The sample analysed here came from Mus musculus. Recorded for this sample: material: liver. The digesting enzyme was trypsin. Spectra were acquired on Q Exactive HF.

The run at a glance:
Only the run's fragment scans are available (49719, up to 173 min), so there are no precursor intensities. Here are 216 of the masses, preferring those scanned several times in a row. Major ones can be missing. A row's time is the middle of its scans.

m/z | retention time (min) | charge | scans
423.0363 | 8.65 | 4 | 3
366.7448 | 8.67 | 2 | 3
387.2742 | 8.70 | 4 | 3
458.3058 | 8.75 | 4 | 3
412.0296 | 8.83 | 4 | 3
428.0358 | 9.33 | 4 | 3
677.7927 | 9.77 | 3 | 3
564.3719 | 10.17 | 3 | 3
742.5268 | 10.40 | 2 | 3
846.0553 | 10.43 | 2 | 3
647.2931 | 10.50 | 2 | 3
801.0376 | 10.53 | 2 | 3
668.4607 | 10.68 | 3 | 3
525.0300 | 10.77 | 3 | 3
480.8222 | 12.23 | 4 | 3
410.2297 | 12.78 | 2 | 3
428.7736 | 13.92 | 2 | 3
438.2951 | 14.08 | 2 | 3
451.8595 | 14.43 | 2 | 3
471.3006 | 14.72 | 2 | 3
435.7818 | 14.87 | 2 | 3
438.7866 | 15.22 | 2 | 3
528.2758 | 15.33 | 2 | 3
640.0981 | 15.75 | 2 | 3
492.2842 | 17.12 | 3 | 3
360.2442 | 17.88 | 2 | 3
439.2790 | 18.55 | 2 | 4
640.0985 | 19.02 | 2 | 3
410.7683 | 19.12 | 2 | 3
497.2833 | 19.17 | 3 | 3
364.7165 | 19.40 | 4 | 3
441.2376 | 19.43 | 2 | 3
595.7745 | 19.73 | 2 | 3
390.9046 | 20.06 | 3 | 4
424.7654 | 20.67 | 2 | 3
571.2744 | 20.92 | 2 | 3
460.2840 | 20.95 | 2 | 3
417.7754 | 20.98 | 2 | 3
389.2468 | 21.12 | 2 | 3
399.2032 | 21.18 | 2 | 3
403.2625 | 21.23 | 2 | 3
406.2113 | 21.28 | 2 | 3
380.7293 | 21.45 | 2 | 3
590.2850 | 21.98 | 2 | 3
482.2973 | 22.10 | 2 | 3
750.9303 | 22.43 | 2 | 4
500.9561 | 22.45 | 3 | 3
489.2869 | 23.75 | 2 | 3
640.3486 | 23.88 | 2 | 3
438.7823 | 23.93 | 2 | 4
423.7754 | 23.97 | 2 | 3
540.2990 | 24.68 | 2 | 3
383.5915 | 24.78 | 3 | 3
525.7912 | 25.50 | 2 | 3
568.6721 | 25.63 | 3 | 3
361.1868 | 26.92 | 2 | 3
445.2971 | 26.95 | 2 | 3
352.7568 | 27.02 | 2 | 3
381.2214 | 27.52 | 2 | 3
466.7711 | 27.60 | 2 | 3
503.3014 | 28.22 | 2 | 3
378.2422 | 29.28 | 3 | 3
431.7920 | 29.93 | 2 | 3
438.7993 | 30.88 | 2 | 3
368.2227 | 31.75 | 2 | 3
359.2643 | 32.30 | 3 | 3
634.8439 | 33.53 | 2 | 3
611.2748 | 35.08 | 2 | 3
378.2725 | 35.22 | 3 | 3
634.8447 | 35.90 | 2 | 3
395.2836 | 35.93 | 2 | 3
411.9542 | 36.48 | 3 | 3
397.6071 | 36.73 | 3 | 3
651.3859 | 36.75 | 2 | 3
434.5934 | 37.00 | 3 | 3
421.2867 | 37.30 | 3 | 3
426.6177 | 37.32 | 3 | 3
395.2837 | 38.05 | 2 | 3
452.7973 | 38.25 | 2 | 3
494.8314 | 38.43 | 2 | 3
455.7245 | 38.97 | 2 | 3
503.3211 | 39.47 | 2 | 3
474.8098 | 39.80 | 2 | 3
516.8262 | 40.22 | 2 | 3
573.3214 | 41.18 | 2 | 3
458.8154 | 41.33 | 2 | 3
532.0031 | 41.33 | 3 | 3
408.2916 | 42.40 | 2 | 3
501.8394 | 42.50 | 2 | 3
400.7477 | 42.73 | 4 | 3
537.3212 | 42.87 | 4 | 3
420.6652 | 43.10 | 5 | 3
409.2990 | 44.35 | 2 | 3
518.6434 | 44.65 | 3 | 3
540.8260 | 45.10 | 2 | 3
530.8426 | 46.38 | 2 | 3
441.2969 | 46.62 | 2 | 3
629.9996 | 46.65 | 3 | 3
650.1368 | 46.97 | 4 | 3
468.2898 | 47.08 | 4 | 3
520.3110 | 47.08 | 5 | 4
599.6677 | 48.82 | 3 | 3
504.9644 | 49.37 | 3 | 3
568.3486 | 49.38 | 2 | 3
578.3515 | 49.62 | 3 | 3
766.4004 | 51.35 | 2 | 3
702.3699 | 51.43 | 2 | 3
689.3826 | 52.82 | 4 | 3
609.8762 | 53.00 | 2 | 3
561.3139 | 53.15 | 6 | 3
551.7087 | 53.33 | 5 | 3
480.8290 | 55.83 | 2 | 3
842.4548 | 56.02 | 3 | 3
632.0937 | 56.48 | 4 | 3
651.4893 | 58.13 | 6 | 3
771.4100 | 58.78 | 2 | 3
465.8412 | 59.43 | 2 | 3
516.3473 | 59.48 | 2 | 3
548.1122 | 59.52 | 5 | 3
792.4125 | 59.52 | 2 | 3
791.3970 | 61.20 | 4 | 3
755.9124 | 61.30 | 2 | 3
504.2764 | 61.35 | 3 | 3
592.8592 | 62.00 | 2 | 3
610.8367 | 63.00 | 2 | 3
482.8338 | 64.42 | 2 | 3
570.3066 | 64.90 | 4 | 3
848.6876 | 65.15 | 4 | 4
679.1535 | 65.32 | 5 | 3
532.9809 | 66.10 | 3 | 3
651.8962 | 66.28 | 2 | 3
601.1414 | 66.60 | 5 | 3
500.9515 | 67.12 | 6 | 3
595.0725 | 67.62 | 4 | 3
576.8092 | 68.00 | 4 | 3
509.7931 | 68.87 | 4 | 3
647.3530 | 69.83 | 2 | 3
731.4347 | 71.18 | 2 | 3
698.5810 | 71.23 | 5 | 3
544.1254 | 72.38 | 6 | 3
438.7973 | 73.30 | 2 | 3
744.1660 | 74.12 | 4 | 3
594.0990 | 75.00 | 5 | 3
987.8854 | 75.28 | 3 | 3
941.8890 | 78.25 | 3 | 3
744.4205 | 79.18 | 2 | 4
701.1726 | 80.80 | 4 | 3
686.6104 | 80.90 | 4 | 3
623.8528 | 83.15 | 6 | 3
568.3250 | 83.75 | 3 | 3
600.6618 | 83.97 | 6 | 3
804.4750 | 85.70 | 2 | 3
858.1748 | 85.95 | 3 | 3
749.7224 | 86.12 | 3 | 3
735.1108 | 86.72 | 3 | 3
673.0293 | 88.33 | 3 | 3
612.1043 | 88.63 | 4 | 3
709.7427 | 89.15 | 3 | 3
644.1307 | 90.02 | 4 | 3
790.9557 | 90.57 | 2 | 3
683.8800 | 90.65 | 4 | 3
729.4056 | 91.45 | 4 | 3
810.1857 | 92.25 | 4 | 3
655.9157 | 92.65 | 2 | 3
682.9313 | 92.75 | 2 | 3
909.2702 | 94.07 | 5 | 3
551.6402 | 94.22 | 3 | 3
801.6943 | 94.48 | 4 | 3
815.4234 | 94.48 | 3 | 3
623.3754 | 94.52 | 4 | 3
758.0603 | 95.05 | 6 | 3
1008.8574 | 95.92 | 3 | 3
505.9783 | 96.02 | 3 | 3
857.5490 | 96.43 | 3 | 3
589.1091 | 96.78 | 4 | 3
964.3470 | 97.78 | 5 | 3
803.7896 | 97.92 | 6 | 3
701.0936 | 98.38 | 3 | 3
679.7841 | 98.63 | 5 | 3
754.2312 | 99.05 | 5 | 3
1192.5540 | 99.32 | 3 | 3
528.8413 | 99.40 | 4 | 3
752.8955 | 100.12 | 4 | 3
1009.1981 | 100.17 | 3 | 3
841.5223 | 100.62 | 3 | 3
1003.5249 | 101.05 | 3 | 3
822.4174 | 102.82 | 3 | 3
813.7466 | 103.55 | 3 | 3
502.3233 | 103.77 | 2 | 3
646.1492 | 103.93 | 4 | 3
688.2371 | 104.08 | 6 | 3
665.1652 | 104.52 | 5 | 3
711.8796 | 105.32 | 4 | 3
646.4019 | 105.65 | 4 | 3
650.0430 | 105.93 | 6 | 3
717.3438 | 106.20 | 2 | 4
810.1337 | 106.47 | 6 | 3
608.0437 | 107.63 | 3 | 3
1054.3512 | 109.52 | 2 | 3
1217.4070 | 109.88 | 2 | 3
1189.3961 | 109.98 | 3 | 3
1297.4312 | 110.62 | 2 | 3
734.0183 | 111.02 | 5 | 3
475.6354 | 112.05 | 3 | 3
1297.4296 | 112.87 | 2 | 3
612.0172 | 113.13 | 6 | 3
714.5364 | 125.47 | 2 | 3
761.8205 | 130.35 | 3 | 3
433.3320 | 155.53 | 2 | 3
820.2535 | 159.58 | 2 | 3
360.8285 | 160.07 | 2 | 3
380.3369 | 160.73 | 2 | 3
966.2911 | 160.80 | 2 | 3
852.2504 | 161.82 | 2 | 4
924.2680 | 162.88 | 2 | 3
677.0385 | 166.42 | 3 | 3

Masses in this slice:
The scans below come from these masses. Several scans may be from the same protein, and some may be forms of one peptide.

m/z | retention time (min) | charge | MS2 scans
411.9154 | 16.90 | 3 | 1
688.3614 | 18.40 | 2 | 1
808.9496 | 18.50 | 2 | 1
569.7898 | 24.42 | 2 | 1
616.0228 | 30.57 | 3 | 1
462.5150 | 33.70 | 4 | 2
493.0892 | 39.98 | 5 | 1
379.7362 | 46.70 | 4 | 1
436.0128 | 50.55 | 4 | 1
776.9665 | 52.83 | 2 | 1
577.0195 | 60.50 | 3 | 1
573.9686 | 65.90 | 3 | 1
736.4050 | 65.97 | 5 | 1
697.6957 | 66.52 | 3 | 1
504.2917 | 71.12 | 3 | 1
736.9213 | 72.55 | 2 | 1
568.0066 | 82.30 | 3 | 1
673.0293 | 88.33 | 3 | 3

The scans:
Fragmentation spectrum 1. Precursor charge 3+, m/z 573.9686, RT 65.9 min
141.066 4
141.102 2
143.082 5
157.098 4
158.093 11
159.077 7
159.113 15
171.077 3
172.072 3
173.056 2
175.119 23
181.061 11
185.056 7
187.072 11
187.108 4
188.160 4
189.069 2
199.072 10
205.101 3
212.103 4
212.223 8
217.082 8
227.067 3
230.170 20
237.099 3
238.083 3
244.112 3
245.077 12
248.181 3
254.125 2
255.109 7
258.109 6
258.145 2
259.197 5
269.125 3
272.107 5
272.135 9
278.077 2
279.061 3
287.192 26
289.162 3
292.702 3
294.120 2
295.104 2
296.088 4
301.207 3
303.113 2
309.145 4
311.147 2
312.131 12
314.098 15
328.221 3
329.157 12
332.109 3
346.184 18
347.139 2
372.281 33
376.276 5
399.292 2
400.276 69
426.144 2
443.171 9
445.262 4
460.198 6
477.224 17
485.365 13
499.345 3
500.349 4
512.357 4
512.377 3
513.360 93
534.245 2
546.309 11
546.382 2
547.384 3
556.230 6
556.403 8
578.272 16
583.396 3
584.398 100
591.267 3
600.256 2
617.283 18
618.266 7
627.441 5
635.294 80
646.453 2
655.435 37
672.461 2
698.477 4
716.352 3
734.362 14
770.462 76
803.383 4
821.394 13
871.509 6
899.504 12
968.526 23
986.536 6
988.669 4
Identified fragments:
175.119	y(1) +R
289.162	y(2) +N
346.184	y(3) +G
477.224	y(4) +M
578.272	y(5) +T
635.294	y(6) +G
734.362	y(7) +V
821.394	y(8) +S
287.192	b(1) +(tmt)-G
400.276	b(2) +I
513.360	b(3) +L
584.398	b(4) +A
655.435	b(5) +A
770.462	b(6) +D
899.504	b(7) +E
986.536	b(8) +S
158.093	y(1)-NH3
272.135	y(2)-NH3
329.157	y(3)-NH3
460.198	y(4)-NH3
617.283	y(6)-H2O
618.266	y(6)-NH3
309.145	y(6)-H2O²⁺
716.352	y(7)-H2O
803.383	y(8)-H2O
968.526	b(8)-H2O
259.197	a(1)
372.281	a(2)
485.365	a(3)
556.403	a(4)
627.441	a(5)
871.509	a(7)
141.066	GT-H2O internal
143.082	AA internal
157.098	VG internal
159.077	GT internal
159.113	SV-CO internal
172.072	GN internal
187.072	AD internal
187.108	SV internal
189.069	MG internal
199.072	ES-H2O internal
217.082	ES internal
227.067	DE-H2O internal
245.077	DE internal
258.109	AAD internal
258.145	VGT internal
303.113	MGN internal
314.098	DES-H2O internal
332.109	DES internal
347.139	GTMG internal
230.170	intact tag
Assignment: (tmt)-GILAADESVGTMGNR
Probability correct: 99%
Also possible: n/a
Source protein: Fructose-bisphosphate aldolase B (Aldob, Q91Y97)

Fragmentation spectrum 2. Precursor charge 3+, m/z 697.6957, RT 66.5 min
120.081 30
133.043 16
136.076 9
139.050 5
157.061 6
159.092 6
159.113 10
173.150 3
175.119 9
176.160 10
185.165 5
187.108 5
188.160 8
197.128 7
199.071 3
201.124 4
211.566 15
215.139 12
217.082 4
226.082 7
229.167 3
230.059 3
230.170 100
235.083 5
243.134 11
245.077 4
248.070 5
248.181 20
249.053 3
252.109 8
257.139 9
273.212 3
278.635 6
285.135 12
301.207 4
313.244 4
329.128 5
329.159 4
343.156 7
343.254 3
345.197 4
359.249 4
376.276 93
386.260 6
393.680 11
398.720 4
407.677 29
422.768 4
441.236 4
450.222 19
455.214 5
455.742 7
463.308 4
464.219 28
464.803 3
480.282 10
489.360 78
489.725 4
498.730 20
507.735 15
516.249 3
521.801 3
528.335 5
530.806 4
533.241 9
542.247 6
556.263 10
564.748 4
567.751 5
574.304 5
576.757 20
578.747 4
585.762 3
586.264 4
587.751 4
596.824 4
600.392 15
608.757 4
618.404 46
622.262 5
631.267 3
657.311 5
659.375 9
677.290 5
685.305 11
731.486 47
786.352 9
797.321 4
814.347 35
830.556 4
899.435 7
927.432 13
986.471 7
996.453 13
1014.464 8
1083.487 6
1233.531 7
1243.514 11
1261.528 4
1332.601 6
Identified fragments: no assignments
Assignment: unassigned

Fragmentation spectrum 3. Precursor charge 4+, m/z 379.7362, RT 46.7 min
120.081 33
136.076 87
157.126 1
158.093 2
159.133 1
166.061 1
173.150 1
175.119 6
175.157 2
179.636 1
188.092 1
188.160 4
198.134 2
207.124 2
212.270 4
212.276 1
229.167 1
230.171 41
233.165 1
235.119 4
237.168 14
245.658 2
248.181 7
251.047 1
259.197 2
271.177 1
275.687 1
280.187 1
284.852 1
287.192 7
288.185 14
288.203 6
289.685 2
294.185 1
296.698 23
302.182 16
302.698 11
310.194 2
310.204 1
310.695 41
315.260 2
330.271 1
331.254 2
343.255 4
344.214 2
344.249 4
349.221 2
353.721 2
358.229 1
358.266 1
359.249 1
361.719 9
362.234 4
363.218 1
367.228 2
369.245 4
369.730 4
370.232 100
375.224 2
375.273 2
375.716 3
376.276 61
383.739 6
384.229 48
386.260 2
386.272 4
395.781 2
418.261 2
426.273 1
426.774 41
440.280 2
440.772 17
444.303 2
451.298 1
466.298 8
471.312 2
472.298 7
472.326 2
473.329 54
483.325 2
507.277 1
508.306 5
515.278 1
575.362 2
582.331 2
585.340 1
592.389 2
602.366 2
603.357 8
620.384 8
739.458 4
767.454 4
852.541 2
Identified fragments:
376.276	y(1) +K(tmt)
473.329	y(2) +P
237.168	y(2)²⁺
386.272	b(1) +(tmt)-R
483.325	b(2) +P
620.384	b(3) +H
310.695	b(3)²⁺
767.454	b(4) +F
384.229	b(4)²⁺
440.772	b(5)²⁺ +L
294.185	b(5)³⁺
358.266	y(1)-H2O
359.249	y(1)-NH3
466.298	b(2)-NH3
603.357	b(3)-NH3
302.182	b(3)-NH3²⁺
375.224	b(4)-H2O²⁺
375.716	b(4)-NH3²⁺
592.389	a(3)
739.458	a(4)
207.124	PH-CO internal
235.119	PH internal
120.081	Imm-F
136.076	Imm-Y
230.171	intact tag
Assignment: (tmt)-RPHFLYPK(tmt)
Probability correct: 99%
Also possible: n/a
Source protein: Clusterin (Clu, Q06890)

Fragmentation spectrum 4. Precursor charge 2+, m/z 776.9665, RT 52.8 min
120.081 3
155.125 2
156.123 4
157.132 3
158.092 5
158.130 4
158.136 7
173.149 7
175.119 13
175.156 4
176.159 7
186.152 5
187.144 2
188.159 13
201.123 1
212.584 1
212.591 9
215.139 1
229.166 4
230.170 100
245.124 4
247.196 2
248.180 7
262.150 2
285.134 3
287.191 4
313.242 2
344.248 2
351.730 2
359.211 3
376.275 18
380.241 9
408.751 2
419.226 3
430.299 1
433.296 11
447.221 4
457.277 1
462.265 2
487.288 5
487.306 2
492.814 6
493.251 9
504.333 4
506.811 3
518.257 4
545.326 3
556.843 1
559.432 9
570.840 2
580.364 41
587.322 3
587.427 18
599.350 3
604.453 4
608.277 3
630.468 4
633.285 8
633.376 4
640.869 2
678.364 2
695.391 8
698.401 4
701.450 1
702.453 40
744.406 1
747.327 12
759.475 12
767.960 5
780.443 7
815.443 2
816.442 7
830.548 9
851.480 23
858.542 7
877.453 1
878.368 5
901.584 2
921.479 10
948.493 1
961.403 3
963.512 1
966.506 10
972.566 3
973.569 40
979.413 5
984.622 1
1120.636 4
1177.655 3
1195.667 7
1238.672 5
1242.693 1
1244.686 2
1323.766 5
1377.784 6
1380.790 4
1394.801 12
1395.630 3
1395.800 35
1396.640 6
Identified fragments:
376.275	y(1) +K(tmt)
433.296	y(2) +G
580.364	y(3) +F
695.391	y(4) +D
851.480	y(6) +GV
966.506	y(7) +D
587.427	b(1) +(tmt)-K(tmt)
702.453	b(2) +D
759.475	b(3) +G
858.542	b(4) +V
973.569	b(5) +D
487.288	b(5)²⁺
1120.636	b(6) +F
1177.655	b(7) +G
678.364	y(4)-NH3
948.493	y(7)-H2O
559.432	a(1)
830.548	a(4)
767.960	parent-H2O²⁺
120.081	Imm-F
230.170	intact tag
Assignment: (tmt)-K(tmt)DGVDFGK(tmt)
Probability correct: 99%
Also possible: n/a
Source protein: Fructose-bisphosphate aldolase B (Aldob, Q91Y97)
Likely interfering peptide: (tmt)-GC(cam)ADNMTLTVSR [z=2] - y(1) 175.119, y(2) 262.150, b(2) 447.221, y(4) 462.265, b(3) 518.257, b(4) 633.285, b(5) 747.327, b(6) 878.368, y(8) 921.479, b(7) 979.413

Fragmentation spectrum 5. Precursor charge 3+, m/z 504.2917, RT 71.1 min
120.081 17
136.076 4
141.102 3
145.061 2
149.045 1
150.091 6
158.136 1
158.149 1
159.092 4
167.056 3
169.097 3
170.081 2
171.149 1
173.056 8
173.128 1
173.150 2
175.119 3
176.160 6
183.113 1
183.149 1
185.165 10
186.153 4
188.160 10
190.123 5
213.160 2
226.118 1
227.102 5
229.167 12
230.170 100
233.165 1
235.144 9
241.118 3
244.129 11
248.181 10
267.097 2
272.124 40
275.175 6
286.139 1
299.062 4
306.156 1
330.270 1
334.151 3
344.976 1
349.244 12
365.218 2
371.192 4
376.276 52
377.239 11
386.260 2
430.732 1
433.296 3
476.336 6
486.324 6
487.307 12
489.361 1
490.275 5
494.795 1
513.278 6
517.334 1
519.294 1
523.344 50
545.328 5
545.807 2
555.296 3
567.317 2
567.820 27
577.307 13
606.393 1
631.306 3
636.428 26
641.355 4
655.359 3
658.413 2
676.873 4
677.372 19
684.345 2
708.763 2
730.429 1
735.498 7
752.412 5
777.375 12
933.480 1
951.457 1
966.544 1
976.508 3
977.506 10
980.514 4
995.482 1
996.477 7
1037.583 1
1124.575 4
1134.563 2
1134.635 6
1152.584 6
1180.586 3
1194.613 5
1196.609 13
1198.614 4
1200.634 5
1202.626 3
Identified fragments:
376.276	y(1) +K(tmt)
655.359	y(3) +E(na)Q
752.412	y(4) +P
966.544	y(6) +LT
1037.583	y(7) +A
519.294	y(7)²⁺
1134.635	y(8) +P
567.820	y(8)²⁺
377.239	b(1) +(tmt)-F
545.328	b(3) +PA
658.413	b(4) +L
486.324	y(2)-H2O
487.307	y(2)-NH3
349.244	a(1)
517.334	a(3)
631.306	PALTPE(na) internal
120.081	Imm-F
230.170	intact tag
Assignment: (tmt)-FPALTPEQK(tmt) and a sodium ion in place of a proton (+21.982 Da), position not fixed by the fragments
Probability correct: 90%
Also possible: n/a
Source protein: Fructose-bisphosphate aldolase B (Aldob, Q91Y97)

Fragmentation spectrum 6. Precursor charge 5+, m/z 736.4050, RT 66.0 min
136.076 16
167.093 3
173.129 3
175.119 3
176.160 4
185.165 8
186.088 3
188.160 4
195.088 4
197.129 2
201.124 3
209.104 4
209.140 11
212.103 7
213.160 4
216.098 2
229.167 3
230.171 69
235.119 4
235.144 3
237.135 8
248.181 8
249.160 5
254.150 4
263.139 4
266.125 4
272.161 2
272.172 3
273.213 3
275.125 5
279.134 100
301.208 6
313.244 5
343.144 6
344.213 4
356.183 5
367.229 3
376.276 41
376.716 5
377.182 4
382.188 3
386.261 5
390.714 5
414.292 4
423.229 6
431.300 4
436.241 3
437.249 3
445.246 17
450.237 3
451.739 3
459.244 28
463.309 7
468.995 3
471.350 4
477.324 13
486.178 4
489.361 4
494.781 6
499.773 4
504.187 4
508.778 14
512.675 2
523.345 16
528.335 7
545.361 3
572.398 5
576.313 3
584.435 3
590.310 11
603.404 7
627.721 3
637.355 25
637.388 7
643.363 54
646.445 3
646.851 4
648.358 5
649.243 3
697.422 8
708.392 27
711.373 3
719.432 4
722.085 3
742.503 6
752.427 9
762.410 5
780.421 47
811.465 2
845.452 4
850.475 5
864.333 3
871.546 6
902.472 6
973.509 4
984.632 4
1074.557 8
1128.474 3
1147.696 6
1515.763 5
Identified fragments:
376.276	y(1) +K(tmt)
477.324	y(2) +T
637.355	y(3) +C(cam)
708.392	y(4) +A
845.452	y(5) +H
423.229	y(5)²⁺
902.472	y(6) +G
451.739	y(6)²⁺
973.509	y(7) +A
1074.557	y(8) +T
1515.763	y(12)
301.208	b(1) +(tmt)-A
414.292	b(2) +L
528.335	b(3) +N
643.363	b(4) +D
780.421	b(5) +H
390.714	b(5)²⁺
459.244	b(6)²⁺ +H
508.778	b(7)²⁺ +V
590.310	b(8)²⁺ +Y
646.851	b(9)²⁺ +L
711.373	b(10)²⁺ +E
762.410	b(5)-H2O
450.237	b(6)-H2O²⁺
499.773	b(7)-H2O²⁺
273.213	a(1)
752.427	a(5)
167.093	GH-CO internal
173.129	VT-CO internal
195.088	GH internal
201.124	VT internal
209.104	HA internal
209.140	HV-CO internal
212.103	PN internal
235.144	VY-CO internal
237.135	HV internal
254.150	GTL-H2O internal
263.139	VY internal
266.125	AGH internal
272.161	GTL internal
275.125	HH internal
343.144	PNM internal
471.350	LK(tmt) internal
584.435	LLK(tmt) internal
136.076	Imm-Y
230.171	intact tag
Assignment: (tmt)-ALNDHHVYLEGTLLK(tmt)PNMVTAGHAC(cam)TK(tmt)
Probability correct: 99%
Also possible: n/a
Source protein: Fructose-bisphosphate aldolase B (Aldob, Q91Y97)

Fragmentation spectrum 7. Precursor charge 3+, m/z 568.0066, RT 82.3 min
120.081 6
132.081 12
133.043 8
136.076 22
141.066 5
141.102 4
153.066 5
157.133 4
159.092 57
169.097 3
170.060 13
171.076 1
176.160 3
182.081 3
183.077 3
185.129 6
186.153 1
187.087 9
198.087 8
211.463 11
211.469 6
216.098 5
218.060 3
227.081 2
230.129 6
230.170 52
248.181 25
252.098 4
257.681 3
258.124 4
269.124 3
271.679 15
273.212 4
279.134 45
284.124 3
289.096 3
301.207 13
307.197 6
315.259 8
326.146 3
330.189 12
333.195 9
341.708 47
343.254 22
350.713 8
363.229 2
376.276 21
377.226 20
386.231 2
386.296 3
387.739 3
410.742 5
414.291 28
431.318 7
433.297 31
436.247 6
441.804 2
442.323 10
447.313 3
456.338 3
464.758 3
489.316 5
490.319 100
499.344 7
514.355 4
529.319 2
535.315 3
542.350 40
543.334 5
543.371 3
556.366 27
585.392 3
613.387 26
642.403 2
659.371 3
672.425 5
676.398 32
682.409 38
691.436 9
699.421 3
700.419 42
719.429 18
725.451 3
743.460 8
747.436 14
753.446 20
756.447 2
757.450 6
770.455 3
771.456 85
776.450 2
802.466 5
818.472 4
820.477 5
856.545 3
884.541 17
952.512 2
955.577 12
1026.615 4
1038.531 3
Identified fragments:
376.276	y(1) +K(tmt)
433.297	y(2) +G
490.319	y(3) +G
676.398	y(4) +W
747.436	y(5) +A
818.472	y(6) +A
301.207	b(1) +(tmt)-A
414.291	b(2) +L
542.350	b(3) +Q
613.387	b(4) +A
700.419	b(5) +S
771.456	b(6) +A
884.541	b(7) +L
955.577	b(8) +A
1026.615	b(9) +A
659.371	y(4)-NH3
330.189	y(4)-NH3²⁺
682.409	b(5)-H2O
753.446	b(6)-H2O
273.212	a(1)
386.296	a(2)
514.355	a(3)
585.392	a(4)
672.425	a(5)
743.460	a(6)
856.545	a(7)
157.133	AL-CO internal
185.129	AL internal
230.129	AW-CO internal
258.124	AW internal
159.092	Imm-W
230.170	intact tag
Assignment: (tmt)-ALQASALAAWGGK(tmt)
Probability correct: 99%
Also possible: n/a
Source protein: Fructose-bisphosphate aldolase B (Aldob, Q91Y97)

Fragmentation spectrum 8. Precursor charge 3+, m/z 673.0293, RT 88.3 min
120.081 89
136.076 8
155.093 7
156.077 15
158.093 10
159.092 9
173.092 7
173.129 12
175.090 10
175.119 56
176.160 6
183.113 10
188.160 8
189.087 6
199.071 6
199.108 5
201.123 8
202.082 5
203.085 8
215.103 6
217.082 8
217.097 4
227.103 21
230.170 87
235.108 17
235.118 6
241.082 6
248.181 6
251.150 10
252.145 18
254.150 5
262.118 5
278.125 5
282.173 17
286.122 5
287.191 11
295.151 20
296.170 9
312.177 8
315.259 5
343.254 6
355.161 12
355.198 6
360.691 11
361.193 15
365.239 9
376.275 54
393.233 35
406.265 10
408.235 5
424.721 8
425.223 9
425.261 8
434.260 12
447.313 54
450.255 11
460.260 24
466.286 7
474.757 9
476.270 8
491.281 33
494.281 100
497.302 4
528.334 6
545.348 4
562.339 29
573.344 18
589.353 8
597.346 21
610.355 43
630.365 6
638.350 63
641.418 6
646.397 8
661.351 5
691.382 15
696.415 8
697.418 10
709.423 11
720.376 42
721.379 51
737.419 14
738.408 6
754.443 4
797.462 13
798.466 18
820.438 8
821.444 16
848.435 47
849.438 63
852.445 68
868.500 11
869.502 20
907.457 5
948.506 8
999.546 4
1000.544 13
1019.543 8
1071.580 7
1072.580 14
Identified fragments:
175.119	y(1) +R
312.177	y(2) +H
425.261	y(3) +L
597.346	y(5) +TA
696.415	y(6) +V
797.462	y(7) +T
868.500	y(8) +A
999.546	y(9) +M
393.233	b(1) +(tmt)-Y
494.281	b(2) +T
720.376	b(4) +PE
848.435	b(5) +Q
158.093	y(1)-NH3
295.151	y(2)-NH3
408.235	y(3)-NH3
476.270	b(2)-H2O
365.239	a(1)
466.286	a(2)
820.438	a(5)
355.161	PEQ internal
136.076	Imm-Y
230.170	intact tag
Assignment: (tmt)-YTPEQVAMATVTALHR
Probability correct: 99%
Also possible: n/a
Source protein: Fructose-bisphosphate aldolase B (Aldob, Q91Y97)

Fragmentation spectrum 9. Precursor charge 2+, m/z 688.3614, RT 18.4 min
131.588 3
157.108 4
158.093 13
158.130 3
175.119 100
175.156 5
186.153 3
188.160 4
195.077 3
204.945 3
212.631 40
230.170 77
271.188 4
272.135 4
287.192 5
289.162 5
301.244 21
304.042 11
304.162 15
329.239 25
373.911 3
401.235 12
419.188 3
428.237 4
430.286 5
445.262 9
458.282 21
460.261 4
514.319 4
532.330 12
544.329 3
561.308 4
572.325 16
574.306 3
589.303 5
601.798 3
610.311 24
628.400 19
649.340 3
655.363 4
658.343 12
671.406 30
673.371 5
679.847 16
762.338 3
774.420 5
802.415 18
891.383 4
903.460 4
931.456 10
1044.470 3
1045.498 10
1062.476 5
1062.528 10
Identified fragments:
175.119	y(1) +R
445.262	y(3) +NR
574.306	y(4) +E
329.239	b(1) +(tmt)-V
458.282	b(2) +E
572.325	b(3) +N
673.371	b(4) +T
802.415	b(5) +E
931.456	b(6) +E
1045.498	b(7) +N
157.108	y(1)-H2O
158.093	y(1)-NH3
428.237	y(3)-NH3
655.363	b(4)-H2O
301.244	a(1)
430.286	a(2)
544.329	a(3)
774.420	a(5)
903.460	a(6)
679.847	parent-NH3²⁺
230.170	intact tag
Assignment: (tmt)-VENTEENRR
Probability correct: 99%
Also possible: n/a
Source protein: Fructose-bisphosphate aldolase B (Aldob, Q91Y97) (or a close relative)

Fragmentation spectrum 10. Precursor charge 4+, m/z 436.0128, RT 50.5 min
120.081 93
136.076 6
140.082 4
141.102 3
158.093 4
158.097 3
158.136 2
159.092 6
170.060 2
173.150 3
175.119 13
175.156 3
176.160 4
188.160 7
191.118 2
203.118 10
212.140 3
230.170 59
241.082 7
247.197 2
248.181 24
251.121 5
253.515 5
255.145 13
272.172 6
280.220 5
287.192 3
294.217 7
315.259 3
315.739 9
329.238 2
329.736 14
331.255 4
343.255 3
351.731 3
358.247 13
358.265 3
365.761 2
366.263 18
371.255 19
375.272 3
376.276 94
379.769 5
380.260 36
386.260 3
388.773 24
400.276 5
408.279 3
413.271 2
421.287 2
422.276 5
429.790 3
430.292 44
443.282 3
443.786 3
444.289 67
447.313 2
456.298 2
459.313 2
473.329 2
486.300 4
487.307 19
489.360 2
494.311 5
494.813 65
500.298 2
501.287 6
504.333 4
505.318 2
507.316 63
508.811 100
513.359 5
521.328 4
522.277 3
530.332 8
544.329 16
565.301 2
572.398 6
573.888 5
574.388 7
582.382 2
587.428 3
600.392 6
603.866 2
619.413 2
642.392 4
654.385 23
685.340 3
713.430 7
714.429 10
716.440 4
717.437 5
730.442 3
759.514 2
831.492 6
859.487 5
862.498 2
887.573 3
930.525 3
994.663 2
Identified fragments:
376.276	y(1) +K(tmt)
507.316	y(2) +M
654.385	y(3) +F
587.428	b(1) +(tmt)-K(tmt)
294.217	b(1)²⁺
329.736	b(2)²⁺ +A
759.514	b(3) +T
380.260	b(3)²⁺
887.573	b(4) +Q
444.289	b(4)²⁺
508.811	b(5)²⁺ +E
544.329	b(6)²⁺ +A
358.265	y(1)-H2O
371.255	b(3)-H2O²⁺
500.298	b(5)-NH3²⁺
120.081	Imm-F
230.170	intact tag
Assignment: (tmt)-K(tmt)ATQEAFMK(tmt)
Probability correct: 99%
Also possible: n/a
Source protein: Fructose-bisphosphate aldolase B (Aldob, Q91Y97)

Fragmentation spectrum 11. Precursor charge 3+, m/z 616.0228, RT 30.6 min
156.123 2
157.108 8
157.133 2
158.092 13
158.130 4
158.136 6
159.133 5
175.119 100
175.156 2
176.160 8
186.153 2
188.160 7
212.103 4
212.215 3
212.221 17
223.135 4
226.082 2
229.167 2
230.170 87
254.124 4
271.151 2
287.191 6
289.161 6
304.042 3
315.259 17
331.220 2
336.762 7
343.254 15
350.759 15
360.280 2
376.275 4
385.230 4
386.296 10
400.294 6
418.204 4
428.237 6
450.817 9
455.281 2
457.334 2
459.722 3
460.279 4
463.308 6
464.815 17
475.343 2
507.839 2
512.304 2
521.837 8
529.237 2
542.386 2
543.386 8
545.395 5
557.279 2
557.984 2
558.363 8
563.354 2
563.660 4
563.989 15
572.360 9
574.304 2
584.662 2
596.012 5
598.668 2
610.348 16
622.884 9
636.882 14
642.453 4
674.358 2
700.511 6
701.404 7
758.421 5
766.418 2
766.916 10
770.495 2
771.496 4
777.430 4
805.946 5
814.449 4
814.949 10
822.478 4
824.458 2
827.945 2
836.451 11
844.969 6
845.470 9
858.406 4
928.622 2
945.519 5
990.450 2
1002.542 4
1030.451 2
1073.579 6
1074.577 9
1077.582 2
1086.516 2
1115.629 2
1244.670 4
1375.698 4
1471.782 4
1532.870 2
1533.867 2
Relative to scan 9, the neutral mass is about 470.34 Da heavier. Recurring here: that scan's y(1) and y(4). Shifted by that mass: scan 9's b(2) to 928.622 (b(4) here).
Identified fragments:
175.119	y(1) +R
331.220	y(2) +R
223.135	y(3)²⁺ +N
574.304	y(4) +E
459.722	y(7)²⁺ +NTE
343.254	b(1) +(tmt)-I
700.511	b(2) +K(tmt)
350.759	b(2)²⁺
400.294	b(3)²⁺ +V
928.622	b(4) +E
464.815	b(4)²⁺
521.837	b(5)²⁺ +N
572.360	b(6)²⁺ +T
636.882	b(7)²⁺ +E
701.404	b(8)²⁺ +E
758.421	b(9)²⁺ +N
157.108	y(1)-H2O
158.092	y(1)-NH3
428.237	y(3)-NH3
557.279	y(4)-NH3
1030.451	y(8)-NH3
563.354	b(6)-H2O²⁺
315.259	a(1)
610.348	parent-NH3³⁺
529.237	EENR internal
230.170	intact tag
Assignment: (tmt)-IK(tmt)VENTEENRR
Probability correct: 99%
Also possible: n/a
Source protein: Fructose-bisphosphate aldolase B (Aldob, Q91Y97)

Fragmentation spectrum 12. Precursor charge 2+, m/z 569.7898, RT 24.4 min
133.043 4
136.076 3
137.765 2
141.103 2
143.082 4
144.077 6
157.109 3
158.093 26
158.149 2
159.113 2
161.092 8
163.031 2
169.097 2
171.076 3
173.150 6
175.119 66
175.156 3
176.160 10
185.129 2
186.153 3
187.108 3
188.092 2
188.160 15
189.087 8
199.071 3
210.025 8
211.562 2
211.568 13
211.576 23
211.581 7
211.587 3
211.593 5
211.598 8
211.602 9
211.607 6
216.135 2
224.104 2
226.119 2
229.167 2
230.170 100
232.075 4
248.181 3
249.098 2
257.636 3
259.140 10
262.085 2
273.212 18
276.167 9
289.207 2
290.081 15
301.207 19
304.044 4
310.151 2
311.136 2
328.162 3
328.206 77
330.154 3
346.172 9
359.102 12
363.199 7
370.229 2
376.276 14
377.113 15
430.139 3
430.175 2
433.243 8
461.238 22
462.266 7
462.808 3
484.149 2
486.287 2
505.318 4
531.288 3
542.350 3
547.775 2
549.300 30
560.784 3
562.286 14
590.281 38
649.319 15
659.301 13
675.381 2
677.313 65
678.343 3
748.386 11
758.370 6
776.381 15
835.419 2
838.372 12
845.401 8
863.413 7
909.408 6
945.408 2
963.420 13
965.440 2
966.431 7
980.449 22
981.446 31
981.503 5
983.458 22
Identified fragments:
175.119	y(1) +R
276.167	y(2) +T
363.199	y(3) +S
462.266	y(4) +V
549.300	y(5) +S
678.343	y(6) +E
838.372	y(7) +C(cam)
301.207	b(1) +(tmt)-A
461.238	b(2) +C(cam)
590.281	b(3) +E
677.313	b(4) +S
776.381	b(5) +V
863.413	b(6) +S
157.109	y(1)-H2O
158.093	y(1)-NH3
259.140	y(2)-NH3
346.172	y(3)-NH3
531.288	y(5)-H2O
659.301	b(4)-H2O
758.370	b(5)-H2O
845.401	b(6)-H2O
273.212	a(1)
433.243	a(2)
562.286	a(3)
649.319	a(4)
748.386	a(5)
835.419	a(6)
560.784	parent-H2O²⁺
159.113	SV-CO internal
161.092	ST-CO internal
169.097	SV-H2O internal
171.076	ST-H2O internal
187.108	SV internal
189.087	ST internal
262.085	C(cam)E-CO internal
290.081	C(cam)E internal
359.102	C(cam)ES-H2O internal
377.113	C(cam)ES internal
133.043	Imm-C(cam)
230.170	intact tag
Assignment: (tmt)-AC(cam)ESVSTR
Probability correct: 99%
Also possible: n/a
Source protein: Hexokinase-4 (Gck, P52792)

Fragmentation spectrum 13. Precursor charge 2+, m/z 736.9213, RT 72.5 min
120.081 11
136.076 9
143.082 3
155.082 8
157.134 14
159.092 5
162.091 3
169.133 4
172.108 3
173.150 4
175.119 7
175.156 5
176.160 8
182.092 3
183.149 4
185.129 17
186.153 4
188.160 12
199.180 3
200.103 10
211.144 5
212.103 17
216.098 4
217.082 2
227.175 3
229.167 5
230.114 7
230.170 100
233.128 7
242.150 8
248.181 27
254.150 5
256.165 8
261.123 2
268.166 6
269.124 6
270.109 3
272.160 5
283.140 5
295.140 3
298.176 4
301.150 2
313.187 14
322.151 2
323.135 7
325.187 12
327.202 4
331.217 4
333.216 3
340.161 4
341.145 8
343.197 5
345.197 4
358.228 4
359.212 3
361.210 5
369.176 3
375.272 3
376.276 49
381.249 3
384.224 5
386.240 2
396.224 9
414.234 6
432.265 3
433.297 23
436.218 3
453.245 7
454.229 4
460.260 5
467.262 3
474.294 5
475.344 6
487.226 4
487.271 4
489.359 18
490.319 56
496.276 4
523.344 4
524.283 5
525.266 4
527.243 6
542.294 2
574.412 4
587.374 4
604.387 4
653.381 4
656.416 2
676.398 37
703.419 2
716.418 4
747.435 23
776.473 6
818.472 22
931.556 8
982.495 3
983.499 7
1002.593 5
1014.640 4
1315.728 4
Compared with scan 7, the neutral mass is about 229.17 Da lighter. The peaks in common include that scan's y(1), y(2), y(3), y(4), y(5) and y(6). Moved by the same mass: that scan's b(3) to 313.187, b(4) to 384.224, b(6) to 542.294.
Identified fragments:
376.276	y(1) +K(tmt)
433.297	y(2) +G
490.319	y(3) +G
676.398	y(4) +W
747.435	y(5) +A
818.472	y(6) +A
931.556	y(7) +L
1002.593	y(8) +A
185.129	b(2) +AL
313.187	b(3) +Q
384.224	b(4) +A
542.294	b(6) +SA
453.245	b(5)-H2O
454.229	b(5)-NH3
524.283	b(6)-H2O
525.266	b(6)-NH3
157.134	a(2)
212.103	ASA-H2O internal
230.114	ASA internal
254.150	SAL-H2O internal
256.165	ALA internal
272.160	SAL internal
327.202	ALAA internal
343.197	ASAL internal
159.092	Imm-W
230.170	intact tag
Assignment: ALQASALAAWGGK(tmt)
Probability correct: 99%
Also possible: n/a
Source protein: Fructose-bisphosphate aldolase B (Aldob, Q91Y97)

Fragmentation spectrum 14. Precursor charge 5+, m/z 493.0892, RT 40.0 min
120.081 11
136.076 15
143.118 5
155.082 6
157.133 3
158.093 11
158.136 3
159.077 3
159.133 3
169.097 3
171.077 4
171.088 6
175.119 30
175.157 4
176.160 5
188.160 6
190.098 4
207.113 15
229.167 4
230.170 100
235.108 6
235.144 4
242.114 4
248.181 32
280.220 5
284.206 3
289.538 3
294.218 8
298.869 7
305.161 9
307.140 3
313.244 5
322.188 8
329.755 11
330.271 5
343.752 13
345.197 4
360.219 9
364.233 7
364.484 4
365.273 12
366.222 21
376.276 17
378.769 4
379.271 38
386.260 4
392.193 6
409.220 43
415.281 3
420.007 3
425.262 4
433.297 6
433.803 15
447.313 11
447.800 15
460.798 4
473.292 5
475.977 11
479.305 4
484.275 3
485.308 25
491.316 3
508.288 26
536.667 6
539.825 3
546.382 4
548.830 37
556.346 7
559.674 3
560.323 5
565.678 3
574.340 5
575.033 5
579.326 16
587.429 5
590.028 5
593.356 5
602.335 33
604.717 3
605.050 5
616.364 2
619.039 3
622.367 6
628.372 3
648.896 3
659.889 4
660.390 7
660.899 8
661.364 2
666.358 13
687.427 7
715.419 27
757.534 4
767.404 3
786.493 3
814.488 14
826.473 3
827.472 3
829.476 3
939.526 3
Identified fragments:
175.119	y(1) +R
322.188	y(2) +F
409.220	y(3) +S
508.288	y(4) +V
579.326	y(5) +A
666.358	y(6) +S
767.404	y(7) +T
587.429	b(1) +(tmt)-K(tmt)
294.218	b(1)²⁺
343.752	b(2)²⁺ +V
757.534	b(3) +A
379.271	b(3)²⁺
447.800	b(4)²⁺ +H
298.869	b(4)³⁺
491.316	b(5)²⁺ +S
548.830	b(6)²⁺ +D
366.222	b(6)³⁺
485.308	b(7)³⁺ +K(tmt)
536.667	b(9)³⁺ +PG
565.678	b(10)³⁺ +S
628.372	b(12)³⁺ +TS
158.093	y(1)-NH3
305.161	y(2)-NH3
392.193	y(3)-NH3
539.825	b(6)-H2O²⁺
242.114	PGS internal
560.323	SDK(tmt) internal
120.081	Imm-F
230.170	intact tag
Assignment: (tmt)-K(tmt)VAHSDK(tmt)PGSTSAVSFR
Probability correct: 99%
Also possible: n/a
Source protein: Vesicle-associated membrane protein-associated protein A (Vapa, Q9WV55)

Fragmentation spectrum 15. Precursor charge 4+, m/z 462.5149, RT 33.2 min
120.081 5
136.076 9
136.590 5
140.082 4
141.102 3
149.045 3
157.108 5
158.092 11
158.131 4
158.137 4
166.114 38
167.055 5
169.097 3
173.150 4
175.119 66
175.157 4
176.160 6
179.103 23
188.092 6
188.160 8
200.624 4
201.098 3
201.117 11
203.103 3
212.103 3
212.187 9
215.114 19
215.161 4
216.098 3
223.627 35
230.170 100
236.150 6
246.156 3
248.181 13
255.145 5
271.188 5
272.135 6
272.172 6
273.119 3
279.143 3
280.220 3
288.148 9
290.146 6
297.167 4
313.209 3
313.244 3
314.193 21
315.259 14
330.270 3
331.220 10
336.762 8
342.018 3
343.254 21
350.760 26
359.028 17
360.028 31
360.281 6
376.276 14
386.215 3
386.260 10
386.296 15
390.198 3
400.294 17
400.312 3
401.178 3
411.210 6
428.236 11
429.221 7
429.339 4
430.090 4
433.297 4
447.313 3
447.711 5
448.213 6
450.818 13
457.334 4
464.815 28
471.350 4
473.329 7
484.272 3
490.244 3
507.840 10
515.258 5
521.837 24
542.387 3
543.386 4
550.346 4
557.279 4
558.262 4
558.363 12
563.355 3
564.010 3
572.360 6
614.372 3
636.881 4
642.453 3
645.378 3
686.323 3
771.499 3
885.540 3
Compared with scan 11, this peptide measures about 0.98 Da heavier. Shared peaks include that scan's b(2)²⁺, b(3)²⁺, b(4)²⁺, b(5)²⁺, b(6)²⁺, b(7)²⁺, y(1) and y(2). Moved by the same mass, divided by the ion's charge: scan 11's y(3)²⁺ to 223.627.
Identified fragments:
175.119	y(1) +R
331.220	y(2) +R
166.114	y(2)²⁺
223.627	y(3)²⁺ +N(deam)
288.148	y(4)²⁺ +E
343.254	b(1) +(tmt)-I
350.760	b(2)²⁺ +K(tmt)
400.294	b(3)²⁺ +V
464.815	b(4)²⁺ +E
521.837	b(5)²⁺ +N
572.360	b(6)²⁺ +T
636.881	b(7)²⁺ +E
157.108	y(1)-H2O
158.092	y(1)-NH3
313.209	y(2)-H2O
314.193	y(2)-NH3
428.236	y(3)-H2O
429.221	y(3)-NH3
215.114	y(3)-NH3²⁺
557.279	y(4)-H2O
558.262	y(4)-NH3
279.143	y(4)-H2O²⁺
686.323	y(5)-H2O
563.355	b(6)-H2O²⁺
315.259	a(1)
216.098	NT internal
272.135	N(deam)R internal
401.178	EN(deam)R internal
429.339	K(tmt)V-CO internal
457.334	K(tmt)V internal
230.170	intact tag
Assignment: (tmt)-IK(tmt)VENTEEN(deam)RR
Probability correct: 90%
Also possible: n/a
Source protein: Fructose-bisphosphate aldolase B (Aldob, Q91Y97)

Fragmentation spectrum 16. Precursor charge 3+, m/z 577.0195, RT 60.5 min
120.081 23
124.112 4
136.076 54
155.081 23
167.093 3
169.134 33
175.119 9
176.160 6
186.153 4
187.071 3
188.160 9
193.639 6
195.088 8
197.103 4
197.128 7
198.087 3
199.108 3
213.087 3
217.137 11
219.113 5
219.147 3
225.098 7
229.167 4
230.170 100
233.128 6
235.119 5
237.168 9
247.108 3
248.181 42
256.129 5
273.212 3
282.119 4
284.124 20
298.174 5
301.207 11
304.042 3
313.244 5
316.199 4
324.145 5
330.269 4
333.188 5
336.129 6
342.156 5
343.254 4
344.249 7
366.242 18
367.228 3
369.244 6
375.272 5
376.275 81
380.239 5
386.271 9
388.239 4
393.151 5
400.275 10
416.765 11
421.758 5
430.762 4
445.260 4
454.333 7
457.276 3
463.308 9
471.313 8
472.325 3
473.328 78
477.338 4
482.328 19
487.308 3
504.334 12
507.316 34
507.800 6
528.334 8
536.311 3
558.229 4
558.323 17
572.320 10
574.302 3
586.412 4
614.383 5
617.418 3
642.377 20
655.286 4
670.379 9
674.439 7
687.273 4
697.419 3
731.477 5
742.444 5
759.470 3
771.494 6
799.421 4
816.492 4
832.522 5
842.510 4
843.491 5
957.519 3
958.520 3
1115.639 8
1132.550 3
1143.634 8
Identified fragments:
376.275	y(1) +K(tmt)
473.328	y(2) +P
237.168	y(2)²⁺
586.412	y(3) +I
386.271	b(1) +(tmt)-R
193.639	b(1)²⁺
759.470	b(4) +IPY
380.239	b(4)²⁺
430.762	b(5)²⁺ +T
507.800	b(7)²⁺ +PG
1143.634	b(8) +E
572.320	b(8)²⁺
1115.639	y(8)-H2O
558.323	y(8)-H2O²⁺
482.328	b(2)-NH3
742.444	b(4)-NH3
842.510	b(5)-H2O
843.491	b(5)-NH3
421.758	b(5)-H2O²⁺
731.477	a(4)
256.129	TPG internal
284.124	PGE internal
136.076	Imm-Y
230.170	intact tag
Assignment: (tmt)-RIPYTPGEIPK(tmt)
Probability correct: 99%
Also possible: n/a
Source protein: UDP-glucose 6-dehydrogenase (Ugdh, O70475)

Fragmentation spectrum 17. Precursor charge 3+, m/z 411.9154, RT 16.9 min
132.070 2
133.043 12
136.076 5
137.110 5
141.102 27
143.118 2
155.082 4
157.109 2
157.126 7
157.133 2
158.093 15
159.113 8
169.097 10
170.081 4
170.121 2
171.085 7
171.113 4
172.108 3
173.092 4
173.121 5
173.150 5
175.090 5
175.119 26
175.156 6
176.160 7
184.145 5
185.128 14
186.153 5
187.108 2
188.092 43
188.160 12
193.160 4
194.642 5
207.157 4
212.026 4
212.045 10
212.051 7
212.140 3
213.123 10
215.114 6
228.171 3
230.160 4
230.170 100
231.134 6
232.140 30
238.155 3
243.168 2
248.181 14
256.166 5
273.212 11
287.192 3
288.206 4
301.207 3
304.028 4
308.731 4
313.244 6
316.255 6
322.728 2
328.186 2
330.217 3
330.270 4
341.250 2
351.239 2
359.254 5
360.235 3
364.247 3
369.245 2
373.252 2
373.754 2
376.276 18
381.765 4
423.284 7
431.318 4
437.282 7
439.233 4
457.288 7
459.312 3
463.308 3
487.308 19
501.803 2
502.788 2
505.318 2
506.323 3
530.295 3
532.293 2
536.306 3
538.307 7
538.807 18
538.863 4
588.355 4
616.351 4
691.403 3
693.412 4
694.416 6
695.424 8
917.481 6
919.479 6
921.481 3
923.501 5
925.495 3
Identified fragments:
175.119	y(1) +R
232.140	y(2) +G
287.192	b(1) +(tmt)-G
322.728	b(2)²⁺ +K(tmt)
373.252	b(3)²⁺ +T
437.282	b(4)²⁺ +Q
501.803	b(5)²⁺ +E
157.109	y(1)-H2O
158.093	y(1)-NH3
215.114	y(2)-NH3
364.247	b(3)-H2O²⁺
230.170	intact tag
Assignment: (tmt)-GK(tmt)TQEGR
Probability correct: 90%
Also possible: n/a
Source protein: Cordon-bleu protein-like 1 (Cobll1, Q3UMF0)

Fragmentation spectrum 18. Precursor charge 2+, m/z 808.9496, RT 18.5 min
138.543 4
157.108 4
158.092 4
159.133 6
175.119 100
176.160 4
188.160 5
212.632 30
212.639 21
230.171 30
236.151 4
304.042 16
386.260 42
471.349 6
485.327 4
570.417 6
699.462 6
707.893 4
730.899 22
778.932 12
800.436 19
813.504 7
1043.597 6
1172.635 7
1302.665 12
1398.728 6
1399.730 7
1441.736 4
Compared with scan 11, this peptide measures about 229.16 Da lighter. Recurring here: that scan's y(1). Moved by the same mass: scan 11's b(2) to 471.349, b(4) to 699.462.
Identified fragments:
175.119	y(1) +R
471.349	b(2) +IK(tmt)
570.417	b(3) +V
699.462	b(4) +E
813.504	b(5) +N
1043.597	b(7) +TE
1172.635	b(8) +E
157.108	y(1)-H2O
158.092	y(1)-NH3
800.436	parent-NH3²⁺
230.171	intact tag
Assignment: IK(tmt)VENTEENRR
Probability correct: 99%
Also possible: n/a
Source protein: Fructose-bisphosphate aldolase B (Aldob, Q91Y97)

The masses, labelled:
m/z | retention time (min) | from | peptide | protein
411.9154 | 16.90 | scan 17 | (tmt)-GK(tmt)TQEGR | Cobll1
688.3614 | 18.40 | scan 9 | (tmt)-VENTEENRR | Aldob (or a close relative)
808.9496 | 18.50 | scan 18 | IK(tmt)VENTEENRR | Aldob
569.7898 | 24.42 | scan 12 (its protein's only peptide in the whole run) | (tmt)-AC(cam)ESVSTR | Gck (rests on one peptide)
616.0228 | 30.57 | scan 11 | (tmt)-IK(tmt)VENTEENRR | Aldob
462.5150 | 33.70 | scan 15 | (tmt)-IK(tmt)VENTEEN(deam)RR | Aldob
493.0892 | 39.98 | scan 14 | (tmt)-K(tmt)VAHSDK(tmt)PGSTSAVSFR | Vapa
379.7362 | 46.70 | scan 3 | (tmt)-RPHFLYPK(tmt) | Clu
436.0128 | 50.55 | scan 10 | (tmt)-K(tmt)ATQEAFMK(tmt) | Aldob
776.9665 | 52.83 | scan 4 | (tmt)-K(tmt)DGVDFGK(tmt) | Aldob
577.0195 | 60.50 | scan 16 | (tmt)-RIPYTPGEIPK(tmt) | Ugdh
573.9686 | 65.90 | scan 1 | (tmt)-GILAADESVGTMGNR | Aldob
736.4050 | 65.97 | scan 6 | (tmt)-ALNDHHVYLEGTLLK(tmt)PNMVTAGHAC(cam)TK(tmt) | Aldob
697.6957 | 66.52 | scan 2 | unassigned | -
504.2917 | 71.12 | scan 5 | (tmt)-FPALTPEQK(tmt) with a sodium ion in place of a proton (+21.982 Da); the site is not settled | Aldob
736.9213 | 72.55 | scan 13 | ALQASALAAWGGK(tmt) | Aldob
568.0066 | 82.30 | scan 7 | (tmt)-ALQASALAAWGGK(tmt) | Aldob
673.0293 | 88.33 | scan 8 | (tmt)-YTPEQVAMATVTALHR | Aldob

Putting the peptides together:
- Scans 1, 4, 5, 6, 7, 8, 9, 10, 11, 13, 15 and 18: 9 peptides of Fructose-bisphosphate aldolase B (Aldob, Q91Y97). These scans cover residues 5-13, 29-43, 47-57, 140-147, 216-242, 244-259, 305-317 and 322-330 of its 364 residues. 1 of the peptides could also come from a close relative.